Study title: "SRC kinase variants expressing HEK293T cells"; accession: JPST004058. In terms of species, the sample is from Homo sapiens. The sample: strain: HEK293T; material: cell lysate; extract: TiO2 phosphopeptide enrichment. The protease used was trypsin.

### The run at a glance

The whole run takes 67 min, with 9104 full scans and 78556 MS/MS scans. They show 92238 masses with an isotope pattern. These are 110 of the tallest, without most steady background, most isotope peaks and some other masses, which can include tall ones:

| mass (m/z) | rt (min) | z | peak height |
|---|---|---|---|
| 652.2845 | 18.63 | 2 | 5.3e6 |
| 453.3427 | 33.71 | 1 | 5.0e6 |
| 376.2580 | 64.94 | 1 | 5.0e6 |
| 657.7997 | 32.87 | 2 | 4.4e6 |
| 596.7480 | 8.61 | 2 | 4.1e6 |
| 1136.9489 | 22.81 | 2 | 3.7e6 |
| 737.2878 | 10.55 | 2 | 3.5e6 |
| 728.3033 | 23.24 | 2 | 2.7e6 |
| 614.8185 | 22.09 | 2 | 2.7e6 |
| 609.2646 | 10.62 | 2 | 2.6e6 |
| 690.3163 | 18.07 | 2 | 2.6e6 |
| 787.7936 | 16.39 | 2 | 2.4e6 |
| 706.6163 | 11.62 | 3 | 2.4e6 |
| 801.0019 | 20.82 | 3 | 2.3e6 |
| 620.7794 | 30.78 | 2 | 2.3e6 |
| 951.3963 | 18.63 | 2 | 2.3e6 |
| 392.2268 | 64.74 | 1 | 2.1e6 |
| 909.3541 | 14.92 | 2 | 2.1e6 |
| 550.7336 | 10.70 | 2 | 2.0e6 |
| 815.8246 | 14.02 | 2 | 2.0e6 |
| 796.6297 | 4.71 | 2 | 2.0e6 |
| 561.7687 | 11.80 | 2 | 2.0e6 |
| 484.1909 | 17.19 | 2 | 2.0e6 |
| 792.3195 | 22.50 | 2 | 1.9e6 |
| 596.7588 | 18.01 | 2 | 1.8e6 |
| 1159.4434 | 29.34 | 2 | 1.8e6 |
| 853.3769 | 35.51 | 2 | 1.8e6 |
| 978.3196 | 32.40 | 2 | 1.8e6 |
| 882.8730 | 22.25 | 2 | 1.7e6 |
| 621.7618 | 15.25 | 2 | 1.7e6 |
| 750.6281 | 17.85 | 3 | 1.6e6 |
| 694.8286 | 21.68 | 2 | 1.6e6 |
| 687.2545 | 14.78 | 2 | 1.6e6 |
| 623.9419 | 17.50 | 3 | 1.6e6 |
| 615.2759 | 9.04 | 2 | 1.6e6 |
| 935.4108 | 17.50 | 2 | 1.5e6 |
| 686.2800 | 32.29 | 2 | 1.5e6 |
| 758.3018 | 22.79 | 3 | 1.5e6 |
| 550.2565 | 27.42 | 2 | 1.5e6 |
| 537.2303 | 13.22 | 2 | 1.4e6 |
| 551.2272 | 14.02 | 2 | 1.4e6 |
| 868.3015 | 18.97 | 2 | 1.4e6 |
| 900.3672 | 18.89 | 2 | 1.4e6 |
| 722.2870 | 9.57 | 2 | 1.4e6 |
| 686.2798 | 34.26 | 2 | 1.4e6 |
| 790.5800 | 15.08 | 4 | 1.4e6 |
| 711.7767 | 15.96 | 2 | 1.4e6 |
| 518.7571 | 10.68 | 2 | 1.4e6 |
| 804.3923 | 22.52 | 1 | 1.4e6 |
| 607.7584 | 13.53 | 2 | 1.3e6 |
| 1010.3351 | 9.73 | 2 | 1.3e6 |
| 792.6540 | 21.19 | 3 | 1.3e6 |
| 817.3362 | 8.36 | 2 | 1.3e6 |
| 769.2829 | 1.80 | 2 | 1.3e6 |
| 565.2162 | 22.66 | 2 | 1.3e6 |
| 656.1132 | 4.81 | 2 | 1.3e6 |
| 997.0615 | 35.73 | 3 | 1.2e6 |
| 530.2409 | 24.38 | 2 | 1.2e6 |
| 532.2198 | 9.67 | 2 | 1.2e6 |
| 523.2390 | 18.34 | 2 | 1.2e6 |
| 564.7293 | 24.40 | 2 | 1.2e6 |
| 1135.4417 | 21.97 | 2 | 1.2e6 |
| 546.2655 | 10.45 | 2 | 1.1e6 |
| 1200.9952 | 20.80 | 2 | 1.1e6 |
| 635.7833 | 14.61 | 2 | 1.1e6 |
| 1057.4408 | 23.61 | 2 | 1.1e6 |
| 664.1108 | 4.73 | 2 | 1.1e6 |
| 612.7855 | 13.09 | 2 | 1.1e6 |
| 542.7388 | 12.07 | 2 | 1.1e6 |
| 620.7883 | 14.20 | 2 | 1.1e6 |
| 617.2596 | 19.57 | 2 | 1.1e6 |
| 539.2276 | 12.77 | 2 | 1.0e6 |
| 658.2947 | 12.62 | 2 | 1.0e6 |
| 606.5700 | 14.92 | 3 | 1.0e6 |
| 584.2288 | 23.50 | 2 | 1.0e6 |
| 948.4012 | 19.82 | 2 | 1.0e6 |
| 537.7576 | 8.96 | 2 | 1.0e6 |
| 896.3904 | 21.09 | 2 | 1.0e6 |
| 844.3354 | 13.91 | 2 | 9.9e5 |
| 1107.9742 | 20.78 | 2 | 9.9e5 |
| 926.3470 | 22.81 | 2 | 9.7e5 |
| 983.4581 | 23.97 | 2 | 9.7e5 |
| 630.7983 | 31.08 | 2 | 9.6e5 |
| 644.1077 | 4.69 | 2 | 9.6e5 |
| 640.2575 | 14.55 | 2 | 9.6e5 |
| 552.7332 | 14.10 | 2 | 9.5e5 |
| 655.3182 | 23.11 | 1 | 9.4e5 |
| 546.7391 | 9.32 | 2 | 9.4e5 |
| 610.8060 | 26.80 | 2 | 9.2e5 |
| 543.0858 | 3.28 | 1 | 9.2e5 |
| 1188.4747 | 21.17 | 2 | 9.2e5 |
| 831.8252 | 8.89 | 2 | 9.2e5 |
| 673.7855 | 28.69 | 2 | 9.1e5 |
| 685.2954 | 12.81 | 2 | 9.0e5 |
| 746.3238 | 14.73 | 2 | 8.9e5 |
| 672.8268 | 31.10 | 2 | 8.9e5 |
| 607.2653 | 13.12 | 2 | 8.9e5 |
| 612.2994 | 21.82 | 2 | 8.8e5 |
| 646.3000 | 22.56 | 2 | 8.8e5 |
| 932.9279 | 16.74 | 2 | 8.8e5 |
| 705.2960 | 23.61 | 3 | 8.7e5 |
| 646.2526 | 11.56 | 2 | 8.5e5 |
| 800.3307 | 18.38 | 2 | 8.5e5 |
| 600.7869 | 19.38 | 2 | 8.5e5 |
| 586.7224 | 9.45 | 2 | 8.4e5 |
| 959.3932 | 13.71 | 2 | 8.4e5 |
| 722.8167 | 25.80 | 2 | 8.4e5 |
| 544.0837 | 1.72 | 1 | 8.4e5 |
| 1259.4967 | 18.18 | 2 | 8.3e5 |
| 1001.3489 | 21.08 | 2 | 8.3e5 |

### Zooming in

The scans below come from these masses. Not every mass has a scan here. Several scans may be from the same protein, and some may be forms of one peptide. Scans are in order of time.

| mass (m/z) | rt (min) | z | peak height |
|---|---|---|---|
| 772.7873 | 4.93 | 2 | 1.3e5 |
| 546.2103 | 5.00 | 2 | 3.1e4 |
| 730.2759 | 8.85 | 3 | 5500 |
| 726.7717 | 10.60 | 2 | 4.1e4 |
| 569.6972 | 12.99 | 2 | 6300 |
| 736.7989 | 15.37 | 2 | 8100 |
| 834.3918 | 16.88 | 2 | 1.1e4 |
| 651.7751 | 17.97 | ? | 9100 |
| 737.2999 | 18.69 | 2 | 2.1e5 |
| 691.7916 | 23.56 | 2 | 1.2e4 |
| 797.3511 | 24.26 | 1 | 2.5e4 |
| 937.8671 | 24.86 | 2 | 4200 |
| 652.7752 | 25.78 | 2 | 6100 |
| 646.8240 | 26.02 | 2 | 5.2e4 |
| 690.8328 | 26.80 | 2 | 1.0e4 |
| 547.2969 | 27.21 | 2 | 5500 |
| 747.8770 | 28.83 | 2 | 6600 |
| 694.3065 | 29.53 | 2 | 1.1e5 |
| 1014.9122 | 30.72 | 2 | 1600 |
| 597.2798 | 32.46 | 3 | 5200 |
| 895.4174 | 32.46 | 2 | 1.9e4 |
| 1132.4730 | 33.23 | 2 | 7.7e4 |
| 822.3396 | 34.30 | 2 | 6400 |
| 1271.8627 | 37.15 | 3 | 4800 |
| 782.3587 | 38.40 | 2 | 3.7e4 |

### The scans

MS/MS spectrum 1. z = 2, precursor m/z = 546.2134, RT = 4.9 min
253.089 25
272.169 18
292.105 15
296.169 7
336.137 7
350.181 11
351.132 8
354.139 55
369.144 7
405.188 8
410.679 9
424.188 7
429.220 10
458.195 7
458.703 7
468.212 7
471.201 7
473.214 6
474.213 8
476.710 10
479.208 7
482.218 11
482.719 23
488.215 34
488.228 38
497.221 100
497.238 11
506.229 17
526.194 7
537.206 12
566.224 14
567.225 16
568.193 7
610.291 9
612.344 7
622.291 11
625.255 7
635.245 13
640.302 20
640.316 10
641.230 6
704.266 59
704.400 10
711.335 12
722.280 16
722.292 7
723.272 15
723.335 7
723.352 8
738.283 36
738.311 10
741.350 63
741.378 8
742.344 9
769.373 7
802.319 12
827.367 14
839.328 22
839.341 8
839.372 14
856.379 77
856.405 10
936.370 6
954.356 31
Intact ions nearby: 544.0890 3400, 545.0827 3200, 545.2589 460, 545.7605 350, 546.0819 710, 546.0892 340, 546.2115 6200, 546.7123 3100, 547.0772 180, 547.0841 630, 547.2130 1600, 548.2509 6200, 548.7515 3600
Putative peptide: HDTPDSS(ph)PR
Estimated confidence: probable
Close rivals: HDTPDS(ph)SPR - outside chance
Positional isomers that this scan does not fully resolve.
From: BUD13 homolog (BUD13, Q9BRD0)
Assigned peaks (first sequence): {"272.169": "y2", "526.194": "y4", "641.230": "y5", "738.283": "y6", "839.328": "y7", "954.356": "y8", "253.089": "b2", "354.139": "b3", "566.224": "b5", "640.302": "y6-H3PO4", "741.350": "y7-H3PO4", "856.379": "y8-H3PO4", "635.245": "b6-H2O", "722.280": "b7-H3PO4", "497.221": "parent-H3PO4^2+", "537.206": "parent-H2O^2+"}

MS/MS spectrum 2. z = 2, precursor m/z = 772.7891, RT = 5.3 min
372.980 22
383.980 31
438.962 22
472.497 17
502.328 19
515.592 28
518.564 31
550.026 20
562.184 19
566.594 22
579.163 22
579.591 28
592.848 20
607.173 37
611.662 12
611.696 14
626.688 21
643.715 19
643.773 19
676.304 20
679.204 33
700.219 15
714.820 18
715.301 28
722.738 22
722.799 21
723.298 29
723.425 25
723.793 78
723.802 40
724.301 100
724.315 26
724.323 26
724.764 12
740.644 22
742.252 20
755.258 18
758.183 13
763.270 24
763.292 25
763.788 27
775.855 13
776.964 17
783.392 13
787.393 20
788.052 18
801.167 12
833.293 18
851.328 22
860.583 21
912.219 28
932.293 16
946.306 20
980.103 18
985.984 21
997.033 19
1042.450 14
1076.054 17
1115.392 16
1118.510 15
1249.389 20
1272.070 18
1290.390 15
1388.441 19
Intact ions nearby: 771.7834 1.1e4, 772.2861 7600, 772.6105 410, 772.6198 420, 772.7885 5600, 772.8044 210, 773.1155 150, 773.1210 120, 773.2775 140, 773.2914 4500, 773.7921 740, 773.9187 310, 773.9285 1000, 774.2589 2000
Putative peptide: GSDS(ph)DSEGDNPEKK
Estimated confidence: outside chance
Close rivals: GS(ph)DSDSEGDNPEKK - outside chance
Positional isomers that this scan does not fully resolve.
From: Vacuolar protein sorting-associated protein 4A (VPS4A, Q9UN37), if the peptide is right
Assigned peaks (first sequence): {"787.393": "y7", "1118.510": "y10", "758.183": "b7", "912.219": "b9-H2O", "946.306": "b10-H3PO4", "723.802": "parent-H3PO4^2+", "763.788": "parent-H2O^2+"}

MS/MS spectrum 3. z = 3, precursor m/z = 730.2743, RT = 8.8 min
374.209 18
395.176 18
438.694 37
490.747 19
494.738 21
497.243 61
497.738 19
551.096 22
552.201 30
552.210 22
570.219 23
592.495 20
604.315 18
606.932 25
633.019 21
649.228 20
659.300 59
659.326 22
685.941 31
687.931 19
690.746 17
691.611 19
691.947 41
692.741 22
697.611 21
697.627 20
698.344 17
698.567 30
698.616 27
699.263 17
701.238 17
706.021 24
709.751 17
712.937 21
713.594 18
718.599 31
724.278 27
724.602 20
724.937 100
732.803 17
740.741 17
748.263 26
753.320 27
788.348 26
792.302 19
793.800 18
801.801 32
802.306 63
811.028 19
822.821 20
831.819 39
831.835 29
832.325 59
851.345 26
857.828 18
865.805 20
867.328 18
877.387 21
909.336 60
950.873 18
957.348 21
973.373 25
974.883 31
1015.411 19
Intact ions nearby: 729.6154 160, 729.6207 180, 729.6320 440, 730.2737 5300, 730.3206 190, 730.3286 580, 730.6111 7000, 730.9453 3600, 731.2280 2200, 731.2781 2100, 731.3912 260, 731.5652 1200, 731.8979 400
Putative peptide: ENQS(ph)EGKGSDSDSEGDNPEK
Estimated confidence: uncertain
Close rivals: ENQSEGKGSDS(ph)DSEGDNPEK - outside chance; ENQSEGKGS(ph)DSDSEGDNPEK - outside chance; ENQSEGKGSDSDS(ph)EGDNPEK - outside chance
Positional isomers that this scan does not fully resolve.
From: Vacuolar protein sorting-associated protein 4A (VPS4A, Q9UN37)
Assigned peaks (first sequence): {"659.300": "y6", "788.348": "y7", "732.803": "y14^2+", "909.336": "y17^2+", "973.373": "y18^2+", "701.238": "b13^2+", "957.348": "b18^2+", "570.219": "b5-H3PO4", "692.741": "b13-NH3^2+", "697.611": "parent-H3PO4^3+", "724.278": "parent-H2O^3+", "724.602": "parent-NH3^3+"}

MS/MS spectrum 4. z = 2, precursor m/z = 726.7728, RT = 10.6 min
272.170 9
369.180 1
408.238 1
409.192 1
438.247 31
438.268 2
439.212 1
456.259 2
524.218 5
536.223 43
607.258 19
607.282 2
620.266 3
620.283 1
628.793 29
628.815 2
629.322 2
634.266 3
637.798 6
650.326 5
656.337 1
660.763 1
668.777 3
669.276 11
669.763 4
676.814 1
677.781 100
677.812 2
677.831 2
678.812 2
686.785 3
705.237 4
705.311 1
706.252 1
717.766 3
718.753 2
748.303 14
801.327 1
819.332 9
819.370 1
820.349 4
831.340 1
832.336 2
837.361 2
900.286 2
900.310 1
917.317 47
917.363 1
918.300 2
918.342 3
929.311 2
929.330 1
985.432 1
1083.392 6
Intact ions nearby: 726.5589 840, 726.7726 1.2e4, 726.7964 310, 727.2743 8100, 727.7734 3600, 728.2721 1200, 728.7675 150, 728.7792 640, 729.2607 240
Putative peptide: DRHDT(ph)PDPS(ph)PR
Estimated confidence: secure
From: BUD13 homolog (BUD13, Q9BRD0)
Assigned peaks: {"272.170": "y2", "536.223": "y4", "748.303": "y6", "929.311": "y7", "409.192": "b3", "524.218": "b4", "705.237": "b5", "917.317": "b7", "438.247": "y4-H3PO4", "650.326": "y6-H3PO4", "831.340": "y7-H3PO4", "620.266": "y10-H3PO4^2+", "607.258": "b5-H3PO4", "819.332": "b7-H3PO4", "900.286": "b7-NH3", "1083.392": "b9-H3PO4", "677.781": "parent-H3PO4^2+", "717.766": "parent-H2O^2+"}

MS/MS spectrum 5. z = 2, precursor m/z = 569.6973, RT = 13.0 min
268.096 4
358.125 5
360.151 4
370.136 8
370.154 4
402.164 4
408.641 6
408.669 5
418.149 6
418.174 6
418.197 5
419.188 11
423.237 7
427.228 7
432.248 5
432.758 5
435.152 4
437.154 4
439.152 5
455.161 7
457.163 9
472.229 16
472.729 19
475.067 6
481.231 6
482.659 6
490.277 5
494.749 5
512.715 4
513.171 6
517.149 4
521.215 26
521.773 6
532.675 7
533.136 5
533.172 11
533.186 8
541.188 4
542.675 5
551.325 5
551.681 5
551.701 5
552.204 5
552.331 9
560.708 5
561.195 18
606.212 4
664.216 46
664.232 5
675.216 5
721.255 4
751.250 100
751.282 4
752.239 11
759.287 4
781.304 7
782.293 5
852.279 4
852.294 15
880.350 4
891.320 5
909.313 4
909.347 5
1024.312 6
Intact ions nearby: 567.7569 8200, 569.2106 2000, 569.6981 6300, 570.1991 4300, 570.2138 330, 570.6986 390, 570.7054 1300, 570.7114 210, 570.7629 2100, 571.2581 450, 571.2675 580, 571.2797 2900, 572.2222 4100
Putative peptide: GGDGTSMDY(ph)R
Estimated confidence: secure
From: RNA-binding protein 6 (RBM6, P78332)
Assigned peaks: {"418.149": "y2", "533.172": "y3", "664.216": "y4", "751.250": "y5", "852.294": "y6", "909.313": "y7", "455.161": "y7^2+", "541.188": "y9^2+", "606.212": "b7", "721.255": "b8", "891.320": "y7-H2O", "532.675": "y9-NH3^2+", "370.136": "b5-H2O", "457.163": "b6-H2O", "435.152": "internal-TSMD"}

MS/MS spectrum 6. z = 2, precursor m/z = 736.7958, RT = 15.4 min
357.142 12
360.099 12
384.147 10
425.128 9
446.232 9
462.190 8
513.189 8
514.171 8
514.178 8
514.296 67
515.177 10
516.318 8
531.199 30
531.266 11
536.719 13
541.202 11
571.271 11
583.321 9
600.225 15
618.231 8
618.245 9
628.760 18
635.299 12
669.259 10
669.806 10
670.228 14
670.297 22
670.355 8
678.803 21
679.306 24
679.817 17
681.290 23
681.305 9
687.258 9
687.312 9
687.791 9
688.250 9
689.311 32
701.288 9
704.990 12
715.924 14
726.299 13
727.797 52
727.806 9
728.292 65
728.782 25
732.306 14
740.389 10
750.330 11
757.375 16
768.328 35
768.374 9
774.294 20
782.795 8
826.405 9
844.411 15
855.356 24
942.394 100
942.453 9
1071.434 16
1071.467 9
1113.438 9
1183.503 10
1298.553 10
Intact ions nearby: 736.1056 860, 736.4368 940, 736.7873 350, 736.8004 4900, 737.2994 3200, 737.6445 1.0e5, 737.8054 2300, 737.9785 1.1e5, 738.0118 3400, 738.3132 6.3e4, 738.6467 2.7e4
Putative peptide: TDANESSSS(ph)PEIR
Estimated confidence: secure
From: Lethal(3)malignant brain tumor-like protein 3 (L3MBTL3, Q96JM7)
Assigned peaks: {"514.296": "y4", "681.290": "y5", "768.328": "y6", "855.356": "y7", "942.394": "y8", "1071.434": "y9", "628.760": "y11^2+", "531.199": "b5", "618.231": "b6", "583.321": "y5-H3PO4", "670.355": "y6-H3PO4", "750.330": "y6-H2O", "757.375": "y7-H3PO4", "844.411": "y8-H3PO4", "384.147": "b4-H2O", "513.189": "b5-H2O", "514.178": "b5-NH3", "600.225": "b6-H2O", "687.258": "b7-H2O", "688.250": "b7-NH3", "774.294": "b8-H2O", "727.797": "parent-H2O^2+", "728.292": "parent-NH3^2+"}

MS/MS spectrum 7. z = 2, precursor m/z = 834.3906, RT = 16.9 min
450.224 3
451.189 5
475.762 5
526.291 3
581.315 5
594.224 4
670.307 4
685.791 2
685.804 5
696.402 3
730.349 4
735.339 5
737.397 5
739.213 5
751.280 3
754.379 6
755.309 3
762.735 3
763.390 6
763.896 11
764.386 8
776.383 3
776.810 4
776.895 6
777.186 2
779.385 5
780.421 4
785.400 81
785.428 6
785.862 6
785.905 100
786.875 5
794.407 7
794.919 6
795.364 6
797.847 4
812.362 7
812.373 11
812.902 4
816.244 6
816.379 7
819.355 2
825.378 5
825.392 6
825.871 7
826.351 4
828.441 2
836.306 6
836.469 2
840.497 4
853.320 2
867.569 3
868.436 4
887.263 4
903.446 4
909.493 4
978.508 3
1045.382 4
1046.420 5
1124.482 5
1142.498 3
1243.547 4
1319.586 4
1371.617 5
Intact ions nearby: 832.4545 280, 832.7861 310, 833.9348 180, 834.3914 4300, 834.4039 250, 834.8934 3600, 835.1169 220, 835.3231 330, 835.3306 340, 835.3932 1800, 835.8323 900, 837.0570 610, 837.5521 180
Putative peptide: TPVVESARPNS(ph)TSSR
Estimated confidence: uncertain
Close rivals: TPVVES(ph)ARPNSTSSR - outside chance; TPVVESARPNSTS(ph)SR - outside chance; TPVVESARPNSTSS(ph)R - outside chance
Positional isomers that this scan does not fully resolve.
From: Autism susceptibility gene 2 protein (AUTS2, Q8WXX7)
Assigned peaks (first sequence): {"450.224": "y4", "1142.498": "y10", "685.804": "y12^2+", "735.339": "y13^2+", "526.291": "b5", "1319.586": "b12", "730.349": "y7-H3PO4", "1124.482": "y10-H2O", "785.400": "parent-H3PO4^2+", "825.392": "parent-H2O^2+", "825.871": "parent-NH3^2+", "785.905": "parent-H3PO4^2+ isotope"}

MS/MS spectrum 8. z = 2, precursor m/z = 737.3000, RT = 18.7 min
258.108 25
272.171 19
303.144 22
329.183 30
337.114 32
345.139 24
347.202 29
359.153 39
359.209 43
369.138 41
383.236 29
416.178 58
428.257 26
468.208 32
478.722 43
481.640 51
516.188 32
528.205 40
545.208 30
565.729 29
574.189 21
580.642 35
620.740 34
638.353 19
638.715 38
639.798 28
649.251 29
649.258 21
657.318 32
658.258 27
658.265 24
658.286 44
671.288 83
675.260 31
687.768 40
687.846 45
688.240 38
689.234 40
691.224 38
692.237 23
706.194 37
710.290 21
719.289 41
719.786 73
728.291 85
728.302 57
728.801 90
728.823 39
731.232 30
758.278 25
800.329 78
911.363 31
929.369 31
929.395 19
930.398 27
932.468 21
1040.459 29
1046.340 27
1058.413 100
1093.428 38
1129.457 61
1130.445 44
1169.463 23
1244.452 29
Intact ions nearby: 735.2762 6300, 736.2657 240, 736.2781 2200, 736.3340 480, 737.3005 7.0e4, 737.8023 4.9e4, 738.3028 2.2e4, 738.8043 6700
Putative peptide: GTGEAEEEY(ph)VGPR
Estimated confidence: secure
From: Bystin (BYSL, Q13895)
Assigned peaks: {"272.171": "y2", "428.257": "y4", "671.288": "y5", "800.329": "y6", "929.369": "y7", "1058.413": "y8", "1129.457": "y9", "658.265": "y11^2+", "345.139": "b4", "416.178": "b5", "1046.340": "b9", "911.363": "y7-H2O", "620.740": "y10-H2O^2+", "649.258": "y11-H2O^2+", "728.291": "parent-H2O^2+", "258.108": "internal-GEA", "359.153": "internal-TGEA"}

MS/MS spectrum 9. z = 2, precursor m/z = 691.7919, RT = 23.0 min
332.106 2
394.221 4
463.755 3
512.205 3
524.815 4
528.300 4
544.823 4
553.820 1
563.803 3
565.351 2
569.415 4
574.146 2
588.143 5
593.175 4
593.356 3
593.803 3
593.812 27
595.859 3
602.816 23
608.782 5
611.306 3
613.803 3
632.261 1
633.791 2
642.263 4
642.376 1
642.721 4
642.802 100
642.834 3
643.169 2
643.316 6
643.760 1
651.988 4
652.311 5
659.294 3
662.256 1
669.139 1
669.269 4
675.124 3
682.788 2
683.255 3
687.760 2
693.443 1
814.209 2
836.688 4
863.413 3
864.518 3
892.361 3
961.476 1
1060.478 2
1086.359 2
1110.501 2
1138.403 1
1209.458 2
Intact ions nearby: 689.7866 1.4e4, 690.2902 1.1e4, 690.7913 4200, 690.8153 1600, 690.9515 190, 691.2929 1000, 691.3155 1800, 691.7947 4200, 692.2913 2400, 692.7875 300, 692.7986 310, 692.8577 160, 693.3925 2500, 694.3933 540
Putative peptide: ESDAQTC(cam)EVESK
Estimated confidence: uncertain
From: Protein aurora borealis (BORA, Q6PGQ7), if the peptide is right
Assigned peaks: {"332.106": "b3", "632.261": "b6", "682.788": "parent-H2O^2+"}

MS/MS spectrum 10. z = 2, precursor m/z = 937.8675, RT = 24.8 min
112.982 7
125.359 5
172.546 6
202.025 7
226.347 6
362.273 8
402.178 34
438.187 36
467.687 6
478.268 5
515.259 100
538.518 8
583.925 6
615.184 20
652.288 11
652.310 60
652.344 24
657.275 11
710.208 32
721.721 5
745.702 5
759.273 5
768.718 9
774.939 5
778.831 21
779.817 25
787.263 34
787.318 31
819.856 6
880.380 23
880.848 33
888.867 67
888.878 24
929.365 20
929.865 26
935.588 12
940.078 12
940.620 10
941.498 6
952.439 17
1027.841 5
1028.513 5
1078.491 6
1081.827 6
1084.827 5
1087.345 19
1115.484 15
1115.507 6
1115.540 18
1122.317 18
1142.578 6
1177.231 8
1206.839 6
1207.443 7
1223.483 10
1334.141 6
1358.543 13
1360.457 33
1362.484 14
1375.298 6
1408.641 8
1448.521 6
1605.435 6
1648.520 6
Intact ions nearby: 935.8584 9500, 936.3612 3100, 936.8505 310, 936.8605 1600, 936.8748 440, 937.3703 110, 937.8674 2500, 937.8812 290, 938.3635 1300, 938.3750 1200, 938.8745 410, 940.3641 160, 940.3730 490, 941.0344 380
Putative peptide: DWQSY(ph)YYHHPQDR
Estimated confidence: probable
Close rivals: DWQSYY(ph)YHHPQDR - outside chance
Positional isomers that this scan does not fully resolve.
From: Heterogeneous nuclear ribonucleoprotein U-like protein 2 (HNRNPUL2, Q1KMD3)
Assigned peaks (first sequence): {"515.259": "y4", "652.310": "y5", "952.439": "y7", "1115.507": "y8", "1358.543": "y9", "787.318": "y11^2+", "402.178": "a3", "888.878": "parent-H3PO4^2+", "929.365": "parent-NH3^2+", "438.187": "internal-YHH", "929.865": "parent-NH3^2+ isotope"}

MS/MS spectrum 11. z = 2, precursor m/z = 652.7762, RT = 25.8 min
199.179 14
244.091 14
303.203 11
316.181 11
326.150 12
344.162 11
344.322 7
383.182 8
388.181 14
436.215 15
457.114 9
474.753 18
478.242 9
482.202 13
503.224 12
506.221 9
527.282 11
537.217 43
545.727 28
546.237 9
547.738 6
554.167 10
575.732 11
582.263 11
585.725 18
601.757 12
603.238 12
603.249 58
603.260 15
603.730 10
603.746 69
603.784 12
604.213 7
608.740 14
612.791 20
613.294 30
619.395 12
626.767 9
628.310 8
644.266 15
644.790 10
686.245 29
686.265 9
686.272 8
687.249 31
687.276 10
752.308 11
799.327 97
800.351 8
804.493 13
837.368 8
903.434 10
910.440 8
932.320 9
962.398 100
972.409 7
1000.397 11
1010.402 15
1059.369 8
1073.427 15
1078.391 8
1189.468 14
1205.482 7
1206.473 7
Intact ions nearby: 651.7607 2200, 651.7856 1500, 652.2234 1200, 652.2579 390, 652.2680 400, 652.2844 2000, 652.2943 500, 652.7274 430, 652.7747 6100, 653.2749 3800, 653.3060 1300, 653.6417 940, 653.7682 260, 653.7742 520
Putative peptide: VDQYLY(ph)HMR
Estimated confidence: secure
From: Hexokinase-2 (HK2, P52789)
Assigned peaks: {"686.245": "y4", "799.327": "y5", "962.398": "y6", "545.727": "y7^2+", "1205.482": "y8", "603.249": "y8^2+", "506.221": "b4", "1073.427": "y7-NH3", "537.217": "y7-NH3^2+", "603.784": "parent-H3PO4^2+", "644.266": "parent-NH3^2+", "603.746": "y8^2+ isotope"}

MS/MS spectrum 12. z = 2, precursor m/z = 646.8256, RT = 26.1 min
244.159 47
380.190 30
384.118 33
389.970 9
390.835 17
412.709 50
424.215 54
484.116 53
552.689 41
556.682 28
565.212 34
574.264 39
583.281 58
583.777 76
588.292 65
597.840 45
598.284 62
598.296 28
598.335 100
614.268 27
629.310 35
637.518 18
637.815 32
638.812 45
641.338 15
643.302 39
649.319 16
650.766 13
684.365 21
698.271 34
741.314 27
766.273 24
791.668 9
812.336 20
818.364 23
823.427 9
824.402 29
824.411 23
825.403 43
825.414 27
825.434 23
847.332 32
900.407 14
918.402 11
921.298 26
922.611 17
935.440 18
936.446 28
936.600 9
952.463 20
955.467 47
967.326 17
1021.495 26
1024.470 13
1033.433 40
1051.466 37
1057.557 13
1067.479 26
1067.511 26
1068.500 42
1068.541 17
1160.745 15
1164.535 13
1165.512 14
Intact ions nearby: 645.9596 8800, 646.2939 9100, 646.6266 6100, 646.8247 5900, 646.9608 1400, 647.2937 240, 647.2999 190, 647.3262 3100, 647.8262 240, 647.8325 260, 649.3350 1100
Putative peptide: KPDQPLY(ph)VPR
Estimated confidence: secure
From: R3H and coiled-coil domain-containing protein 1 (R3HCC1, Q9Y3T6)
Assigned peaks: {"614.268": "y4", "824.411": "y6", "412.709": "y6^2+", "952.463": "y7", "1067.479": "y8", "1164.535": "y9", "1021.495": "b8", "935.440": "y7-NH3", "574.264": "y9-NH3^2+", "597.840": "parent-H3PO4^2+", "637.815": "parent-H2O^2+"}

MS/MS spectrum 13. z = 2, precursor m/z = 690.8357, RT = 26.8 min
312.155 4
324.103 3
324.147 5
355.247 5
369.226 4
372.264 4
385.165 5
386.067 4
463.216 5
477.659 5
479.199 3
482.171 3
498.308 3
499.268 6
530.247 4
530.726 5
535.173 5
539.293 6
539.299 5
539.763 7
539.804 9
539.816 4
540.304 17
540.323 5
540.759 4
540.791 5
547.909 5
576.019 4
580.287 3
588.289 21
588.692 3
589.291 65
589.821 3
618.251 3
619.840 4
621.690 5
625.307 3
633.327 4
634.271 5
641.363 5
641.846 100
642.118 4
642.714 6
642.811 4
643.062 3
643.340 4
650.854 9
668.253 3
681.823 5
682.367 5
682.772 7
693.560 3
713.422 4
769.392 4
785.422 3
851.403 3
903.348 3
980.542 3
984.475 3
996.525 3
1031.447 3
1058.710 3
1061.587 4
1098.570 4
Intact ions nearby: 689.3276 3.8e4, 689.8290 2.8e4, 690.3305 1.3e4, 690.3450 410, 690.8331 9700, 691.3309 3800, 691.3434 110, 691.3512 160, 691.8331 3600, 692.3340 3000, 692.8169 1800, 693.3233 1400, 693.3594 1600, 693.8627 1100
Putative peptide: RS(ph)ASADNLTLPR
Estimated confidence: uncertain
Close rivals: RSAS(ph)ADNLTLPR - outside chance; RSASADNLT(ph)LPR - outside chance
Positional isomers that this scan does not fully resolve.
From: Cyclin-Y (CCNY, Q8ND76)
Assigned peaks (first sequence): {"713.422": "y6", "324.103": "b2", "482.171": "b4", "668.253": "b6", "641.846": "parent-H3PO4^2+", "681.823": "parent-H2O^2+"}

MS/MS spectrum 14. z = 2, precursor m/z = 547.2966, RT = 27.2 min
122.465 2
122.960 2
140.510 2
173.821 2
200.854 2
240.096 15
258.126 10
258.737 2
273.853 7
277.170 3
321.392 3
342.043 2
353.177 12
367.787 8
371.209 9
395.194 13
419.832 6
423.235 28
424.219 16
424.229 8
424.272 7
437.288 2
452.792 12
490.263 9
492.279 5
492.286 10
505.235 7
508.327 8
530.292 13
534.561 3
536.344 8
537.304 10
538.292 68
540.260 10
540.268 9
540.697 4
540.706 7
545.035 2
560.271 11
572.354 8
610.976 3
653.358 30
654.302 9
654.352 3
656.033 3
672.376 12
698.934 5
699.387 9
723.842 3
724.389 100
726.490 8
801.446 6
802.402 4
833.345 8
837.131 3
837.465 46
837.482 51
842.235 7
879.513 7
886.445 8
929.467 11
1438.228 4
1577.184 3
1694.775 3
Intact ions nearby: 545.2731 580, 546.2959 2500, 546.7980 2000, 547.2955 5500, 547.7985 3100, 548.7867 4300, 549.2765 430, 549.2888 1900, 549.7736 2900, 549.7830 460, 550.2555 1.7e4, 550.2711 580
Putative peptide: QQLALYTEK
Estimated confidence: secure
From: Alpha-taxilin (TXLNA, P40222)
Assigned peaks: {"540.268": "y4", "653.358": "y5", "724.389": "y6", "837.465": "y7", "240.096": "b2-NH3", "353.177": "b3-NH3", "423.235": "b4-H2O", "424.219": "b4-NH3", "537.304": "b5-NH3", "699.387": "b6-H2O", "929.467": "b8-H2O", "538.292": "parent-H2O^2+"}

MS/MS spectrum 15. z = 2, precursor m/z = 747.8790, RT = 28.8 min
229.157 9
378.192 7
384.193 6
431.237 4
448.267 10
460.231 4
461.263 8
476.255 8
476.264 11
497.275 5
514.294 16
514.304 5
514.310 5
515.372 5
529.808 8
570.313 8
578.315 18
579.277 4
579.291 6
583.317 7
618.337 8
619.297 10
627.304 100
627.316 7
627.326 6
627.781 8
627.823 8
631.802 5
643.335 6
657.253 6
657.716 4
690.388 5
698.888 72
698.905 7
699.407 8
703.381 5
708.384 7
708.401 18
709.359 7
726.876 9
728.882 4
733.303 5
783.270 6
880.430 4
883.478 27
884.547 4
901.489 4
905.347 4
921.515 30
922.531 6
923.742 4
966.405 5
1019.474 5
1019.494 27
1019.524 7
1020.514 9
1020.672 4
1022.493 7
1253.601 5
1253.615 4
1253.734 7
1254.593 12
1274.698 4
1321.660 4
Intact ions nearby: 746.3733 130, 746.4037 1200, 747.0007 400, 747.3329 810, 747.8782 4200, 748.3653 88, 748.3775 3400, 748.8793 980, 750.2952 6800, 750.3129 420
Putative peptide: LQPHPQLS(ph)PEIR
Estimated confidence: probable
From: Bystin (BYSL, Q13895)
Assigned peaks: {"514.294": "y4", "1019.494": "y8", "1253.601": "y10", "627.304": "y10^2+", "476.264": "b4", "497.275": "y4-NH3", "583.317": "y5-H3PO4", "921.515": "y8-H3PO4", "461.263": "y8-H3PO4^2+", "578.315": "y10-H3PO4^2+", "883.478": "b8-H3PO4", "448.267": "a4", "698.888": "parent-H3PO4^2+", "460.231": "internal-QPHP"}

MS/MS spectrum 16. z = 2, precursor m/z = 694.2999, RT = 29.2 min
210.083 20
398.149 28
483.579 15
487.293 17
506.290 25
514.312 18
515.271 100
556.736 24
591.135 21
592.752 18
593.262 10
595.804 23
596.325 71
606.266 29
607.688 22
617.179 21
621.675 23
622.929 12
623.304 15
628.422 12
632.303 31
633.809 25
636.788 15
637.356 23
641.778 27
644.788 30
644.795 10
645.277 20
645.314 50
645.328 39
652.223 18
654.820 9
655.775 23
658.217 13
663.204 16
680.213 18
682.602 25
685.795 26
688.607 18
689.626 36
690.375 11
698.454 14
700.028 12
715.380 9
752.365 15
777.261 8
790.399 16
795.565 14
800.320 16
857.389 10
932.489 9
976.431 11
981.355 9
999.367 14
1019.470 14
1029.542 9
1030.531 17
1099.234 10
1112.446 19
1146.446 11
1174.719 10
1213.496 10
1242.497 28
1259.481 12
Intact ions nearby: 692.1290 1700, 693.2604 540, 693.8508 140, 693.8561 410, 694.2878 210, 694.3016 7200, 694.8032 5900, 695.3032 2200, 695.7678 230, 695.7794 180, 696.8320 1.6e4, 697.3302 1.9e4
Putative peptide: DY(ph)PHSAFTLEK
Estimated confidence: secure
From: NGFI-A-binding protein 1 (NAB1, Q13506)
Assigned peaks: {"637.356": "y5", "932.489": "y8", "1029.542": "y9", "515.271": "y9^2+", "636.788": "y10^2+", "680.213": "b5", "999.367": "b8", "1112.446": "b9", "556.736": "b9^2+", "690.375": "y6-H2O", "981.355": "b8-H2O", "645.314": "parent-H3PO4^2+", "685.795": "parent-NH3^2+"}

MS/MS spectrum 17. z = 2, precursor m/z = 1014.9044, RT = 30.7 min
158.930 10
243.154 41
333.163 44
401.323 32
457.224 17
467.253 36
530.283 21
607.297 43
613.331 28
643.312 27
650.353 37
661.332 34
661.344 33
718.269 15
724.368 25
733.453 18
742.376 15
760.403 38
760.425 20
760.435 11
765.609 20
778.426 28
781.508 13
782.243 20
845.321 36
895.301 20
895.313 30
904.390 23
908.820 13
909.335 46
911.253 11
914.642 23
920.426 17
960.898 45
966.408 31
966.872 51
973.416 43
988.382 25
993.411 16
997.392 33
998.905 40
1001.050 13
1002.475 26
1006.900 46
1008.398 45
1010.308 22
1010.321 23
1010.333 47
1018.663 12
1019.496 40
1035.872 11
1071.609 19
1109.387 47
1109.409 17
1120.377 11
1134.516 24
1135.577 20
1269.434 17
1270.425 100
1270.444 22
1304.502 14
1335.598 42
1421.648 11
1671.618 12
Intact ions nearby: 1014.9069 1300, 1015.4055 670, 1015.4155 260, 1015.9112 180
Putative peptide: VLESTMVC(cam)VDNSEY(ph)M(ox)R
Estimated confidence: secure
From: 26S proteasome non-ATPase regulatory subunit 4 (PSMD4, P55036)
Assigned peaks: {"895.301": "y6", "1010.333": "y7", "1109.387": "y8", "1269.434": "y9", "908.820": "y14^2+", "530.283": "b5", "661.332": "b6", "760.403": "b7", "920.426": "b8", "1019.496": "b9", "1134.516": "b10", "1335.598": "b12", "1304.502": "y10-CH4SO", "643.312": "b6-H2O", "742.376": "b7-H2O", "1270.444": "y9 isotope"}

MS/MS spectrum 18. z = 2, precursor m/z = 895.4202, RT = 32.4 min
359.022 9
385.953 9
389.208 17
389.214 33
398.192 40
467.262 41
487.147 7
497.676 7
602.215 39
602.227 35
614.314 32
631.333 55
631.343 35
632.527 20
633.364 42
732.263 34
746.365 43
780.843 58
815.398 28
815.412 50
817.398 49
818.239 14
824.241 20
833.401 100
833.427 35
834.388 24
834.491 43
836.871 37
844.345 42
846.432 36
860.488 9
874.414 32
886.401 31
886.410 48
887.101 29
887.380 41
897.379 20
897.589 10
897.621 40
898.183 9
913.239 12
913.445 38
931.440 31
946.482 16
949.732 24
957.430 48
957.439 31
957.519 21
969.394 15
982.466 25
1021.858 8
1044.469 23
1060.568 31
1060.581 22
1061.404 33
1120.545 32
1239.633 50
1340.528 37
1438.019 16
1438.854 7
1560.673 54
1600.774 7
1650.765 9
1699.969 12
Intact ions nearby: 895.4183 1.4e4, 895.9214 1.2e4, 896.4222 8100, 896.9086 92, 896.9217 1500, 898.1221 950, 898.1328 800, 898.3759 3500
Putative peptide: TKEY(ph)ELLSDELNQK
Estimated confidence: secure
From: Kinesin-1 heavy chain (KIF5B, P33176)
Assigned peaks: {"389.214": "y3", "631.343": "y5", "746.365": "y6", "833.401": "y7", "946.482": "y8", "1560.673": "y12", "780.843": "y12^2+", "602.227": "b4", "844.345": "b6", "957.430": "b7", "1044.469": "b8", "614.314": "y5-NH3", "815.398": "y7-H2O", "846.432": "parent-H3PO4^2+", "886.410": "parent-H2O^2+"}

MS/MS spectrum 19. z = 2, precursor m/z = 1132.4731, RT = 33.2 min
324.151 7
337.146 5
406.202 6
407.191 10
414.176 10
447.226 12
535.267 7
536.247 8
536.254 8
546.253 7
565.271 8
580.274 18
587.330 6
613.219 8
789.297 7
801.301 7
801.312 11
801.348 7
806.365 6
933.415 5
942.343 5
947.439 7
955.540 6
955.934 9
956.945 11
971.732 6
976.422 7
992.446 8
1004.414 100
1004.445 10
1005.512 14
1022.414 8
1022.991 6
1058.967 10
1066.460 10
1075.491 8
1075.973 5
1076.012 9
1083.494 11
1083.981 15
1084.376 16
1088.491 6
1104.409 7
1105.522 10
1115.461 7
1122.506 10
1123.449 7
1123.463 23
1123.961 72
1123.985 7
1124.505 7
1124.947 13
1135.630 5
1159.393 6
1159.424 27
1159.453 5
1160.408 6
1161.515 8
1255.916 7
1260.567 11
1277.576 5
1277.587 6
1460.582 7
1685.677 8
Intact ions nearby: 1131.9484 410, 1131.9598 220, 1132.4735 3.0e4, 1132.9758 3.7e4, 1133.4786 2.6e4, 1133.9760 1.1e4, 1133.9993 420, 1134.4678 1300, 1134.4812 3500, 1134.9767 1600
Putative peptide: QQPPEPEWIGDGESTS(ph)PSDK
Estimated confidence: uncertain
Close rivals: QQPPEPEWIGDGESTSPS(ph)DK - outside chance
Positional isomers that this scan does not fully resolve.
From: ATP-binding cassette sub-family F member 1 (ABCF1, Q8NE71)
Assigned peaks (first sequence): {"613.219": "y5", "801.301": "y7", "1159.424": "y11", "1004.414": "y18^2+", "580.274": "b5", "806.365": "b7", "992.446": "b8", "1105.522": "b9", "1277.576": "b11", "1084.376": "y10-H2O", "337.146": "b3-NH3", "1088.491": "b9-NH3", "1083.494": "parent-H3PO4^2+", "1123.463": "parent-H2O^2+", "1123.961": "parent-NH3^2+"}

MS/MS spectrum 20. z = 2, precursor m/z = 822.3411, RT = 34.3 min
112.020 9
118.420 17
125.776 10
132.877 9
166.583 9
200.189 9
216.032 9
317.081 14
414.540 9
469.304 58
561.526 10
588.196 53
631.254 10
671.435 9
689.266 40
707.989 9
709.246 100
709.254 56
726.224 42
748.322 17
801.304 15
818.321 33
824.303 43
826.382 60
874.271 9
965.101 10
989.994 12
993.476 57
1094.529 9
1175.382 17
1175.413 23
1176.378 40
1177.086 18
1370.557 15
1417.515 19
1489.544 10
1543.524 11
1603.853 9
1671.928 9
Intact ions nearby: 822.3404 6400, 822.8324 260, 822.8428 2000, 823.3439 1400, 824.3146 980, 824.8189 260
Putative peptide: LLLENY(ph)EEY(ph)AAR
Estimated confidence: probable
From: Ubiquitin-conjugating enzyme E2 S (UBE2S, Q16763)
Assigned peaks: {"689.266": "y5", "818.321": "y6", "1175.382": "y8", "588.196": "y8^2+", "1417.515": "y10", "709.254": "y10^2+", "469.304": "b4", "826.382": "b6"}

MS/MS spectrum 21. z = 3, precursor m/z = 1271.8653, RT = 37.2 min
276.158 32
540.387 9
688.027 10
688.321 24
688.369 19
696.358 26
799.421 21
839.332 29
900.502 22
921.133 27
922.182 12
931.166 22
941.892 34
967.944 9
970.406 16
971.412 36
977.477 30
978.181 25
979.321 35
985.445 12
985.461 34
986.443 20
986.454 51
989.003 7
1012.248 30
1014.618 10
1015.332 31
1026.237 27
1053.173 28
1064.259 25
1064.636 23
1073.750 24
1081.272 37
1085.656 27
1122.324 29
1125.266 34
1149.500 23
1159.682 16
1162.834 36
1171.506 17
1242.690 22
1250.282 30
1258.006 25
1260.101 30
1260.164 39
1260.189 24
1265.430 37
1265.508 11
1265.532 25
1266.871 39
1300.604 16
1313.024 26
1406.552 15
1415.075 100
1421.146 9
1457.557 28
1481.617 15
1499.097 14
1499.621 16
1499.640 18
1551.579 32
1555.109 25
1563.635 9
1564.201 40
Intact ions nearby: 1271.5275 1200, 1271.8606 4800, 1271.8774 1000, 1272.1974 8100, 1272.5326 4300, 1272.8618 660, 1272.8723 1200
Putative peptide: QLEDILSTY(ph)C(cam)VDNNQGGPGEDGAQGEPAEPEDAEK via the M+1 peak
Estimated confidence: uncertain
From: Alpha-taxilin (TXLNA, P40222), if the peptide is right
Assigned peaks: {"276.158": "y2", "688.321": "y6", "985.445": "y9", "1171.506": "y11", "941.892": "y19^2+", "970.406": "y20^2+", "799.421": "b7", "1499.097": "y28-NH3^2+", "1499.621": "b12-H2O", "1265.532": "parent-H2O^3+", "986.443": "y9 isotope", "986.454": "y9 isotope"}

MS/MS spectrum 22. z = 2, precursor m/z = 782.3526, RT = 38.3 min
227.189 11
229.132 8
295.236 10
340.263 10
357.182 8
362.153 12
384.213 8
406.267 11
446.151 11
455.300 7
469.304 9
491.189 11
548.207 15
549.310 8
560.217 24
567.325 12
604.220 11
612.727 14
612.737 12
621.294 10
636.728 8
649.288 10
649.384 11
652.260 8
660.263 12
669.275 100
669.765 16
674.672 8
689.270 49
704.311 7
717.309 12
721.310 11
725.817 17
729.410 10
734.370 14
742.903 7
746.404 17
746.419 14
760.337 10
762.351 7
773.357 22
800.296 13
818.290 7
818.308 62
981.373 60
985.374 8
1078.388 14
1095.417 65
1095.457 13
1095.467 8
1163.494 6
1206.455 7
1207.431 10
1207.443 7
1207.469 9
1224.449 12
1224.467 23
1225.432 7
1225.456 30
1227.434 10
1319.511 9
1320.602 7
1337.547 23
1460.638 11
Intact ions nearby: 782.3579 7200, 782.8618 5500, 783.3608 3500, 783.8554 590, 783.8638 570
Relative to scan 20, this peptide measures about 79.98 Da lighter. Shared peaks include that scan's b4, y5 and y6. Shifted by that mass, divided by the ion's charge: scan 20's b6 to 746.404, y8 to 1095.417, y8^2+ to 548.207, y10 to 1337.547, y10^2+ to 669.275.
Putative peptide: LLLENYEEY(ph)AAR
Estimated confidence: probable
From: Ubiquitin-conjugating enzyme E2 S (UBE2S, Q16763)
Assigned peaks: {"560.217": "y4", "689.270": "y5", "818.308": "y6", "981.373": "y7", "491.189": "y7^2+", "1095.417": "y8", "548.207": "y8^2+", "1224.449": "y9", "612.727": "y9^2+", "1337.547": "y10", "669.275": "y10^2+", "725.817": "y11^2+", "340.263": "b3", "469.304": "b4", "746.404": "b6", "229.132": "y2-NH3", "800.296": "y6-H2O", "1078.388": "y8-NH3", "1206.455": "y9-H2O", "1207.431": "y9-NH3", "604.220": "y9-NH3^2+", "1319.511": "y10-H2O", "660.263": "y10-H2O^2+", "717.309": "y11-NH3^2+", "773.357": "parent-H2O^2+", "1207.469": "y9-H2O isotope"}

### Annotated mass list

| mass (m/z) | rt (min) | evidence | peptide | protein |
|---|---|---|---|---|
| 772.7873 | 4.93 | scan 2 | GSDS(ph)DSEGDNPEKK (only a guess) | VPS4A, if the peptide is right |
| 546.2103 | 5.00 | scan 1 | HDTPDSS(ph)PR (site uncertain) | BUD13 |
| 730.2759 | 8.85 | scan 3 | ENQS(ph)EGKGSDSDSEGDNPEK (site uncertain) | VPS4A |
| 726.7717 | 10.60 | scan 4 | DRHDT(ph)PDPS(ph)PR | BUD13 |
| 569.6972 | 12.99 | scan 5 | GGDGTSMDY(ph)R | RBM6 |
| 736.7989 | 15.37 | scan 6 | TDANESSSS(ph)PEIR | L3MBTL3 |
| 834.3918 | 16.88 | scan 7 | TPVVESARPNS(ph)TSSR (site uncertain) | AUTS2 |
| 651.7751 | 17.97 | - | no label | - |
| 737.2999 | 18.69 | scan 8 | GTGEAEEEY(ph)VGPR | BYSL |
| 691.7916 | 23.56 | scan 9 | ESDAQTC(cam)EVESK (uncertain) | BORA, if the peptide is right |
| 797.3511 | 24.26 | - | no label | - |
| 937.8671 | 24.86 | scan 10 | DWQSY(ph)YYHHPQDR (site uncertain) | HNRNPUL2 |
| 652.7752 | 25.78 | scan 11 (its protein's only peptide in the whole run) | VDQYLY(ph)HMR | HK2 (rests on one peptide) |
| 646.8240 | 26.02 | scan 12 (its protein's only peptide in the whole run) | KPDQPLY(ph)VPR | R3HCC1 (rests on one peptide) |
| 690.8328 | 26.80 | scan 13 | RS(ph)ASADNLTLPR (site uncertain) | CCNY |
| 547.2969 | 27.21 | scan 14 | QQLALYTEK | TXLNA |
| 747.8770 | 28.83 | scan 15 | LQPHPQLS(ph)PEIR | BYSL |
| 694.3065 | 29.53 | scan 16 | DY(ph)PHSAFTLEK | NAB1 |
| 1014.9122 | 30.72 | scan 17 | VLESTMVC(cam)VDNSEY(ph)M(ox)R | PSMD4 |
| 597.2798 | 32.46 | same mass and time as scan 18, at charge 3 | TKEY(ph)ELLSDELNQK | KIF5B |
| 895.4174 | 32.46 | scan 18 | TKEY(ph)ELLSDELNQK | KIF5B |
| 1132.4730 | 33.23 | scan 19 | QQPPEPEWIGDGESTS(ph)PSDK (site uncertain) | ABCF1 |
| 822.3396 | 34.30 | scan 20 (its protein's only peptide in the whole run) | LLLENY(ph)EEY(ph)AAR | UBE2S (rests on one peptide) |
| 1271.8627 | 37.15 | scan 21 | QLEDILSTY(ph)C(cam)VDNNQGGPGEDGAQGEPAEPEDAEK via the M+1 peak (only a guess) | TXLNA, if the peptide is right |
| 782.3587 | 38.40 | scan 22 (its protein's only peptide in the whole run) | LLLENYEEY(ph)AAR | UBE2S (rests on one peptide) |

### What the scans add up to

- Scans 1 and 4: 2 peptides of BUD13 homolog (BUD13, Q9BRD0). These scans cover residues 121-129 and 143-153 of its 619 residues.
- Scans 8 and 15: 2 peptides of Bystin (BYSL, Q13895). These scans cover residues 41-53 and 407-418 of its 437 residues.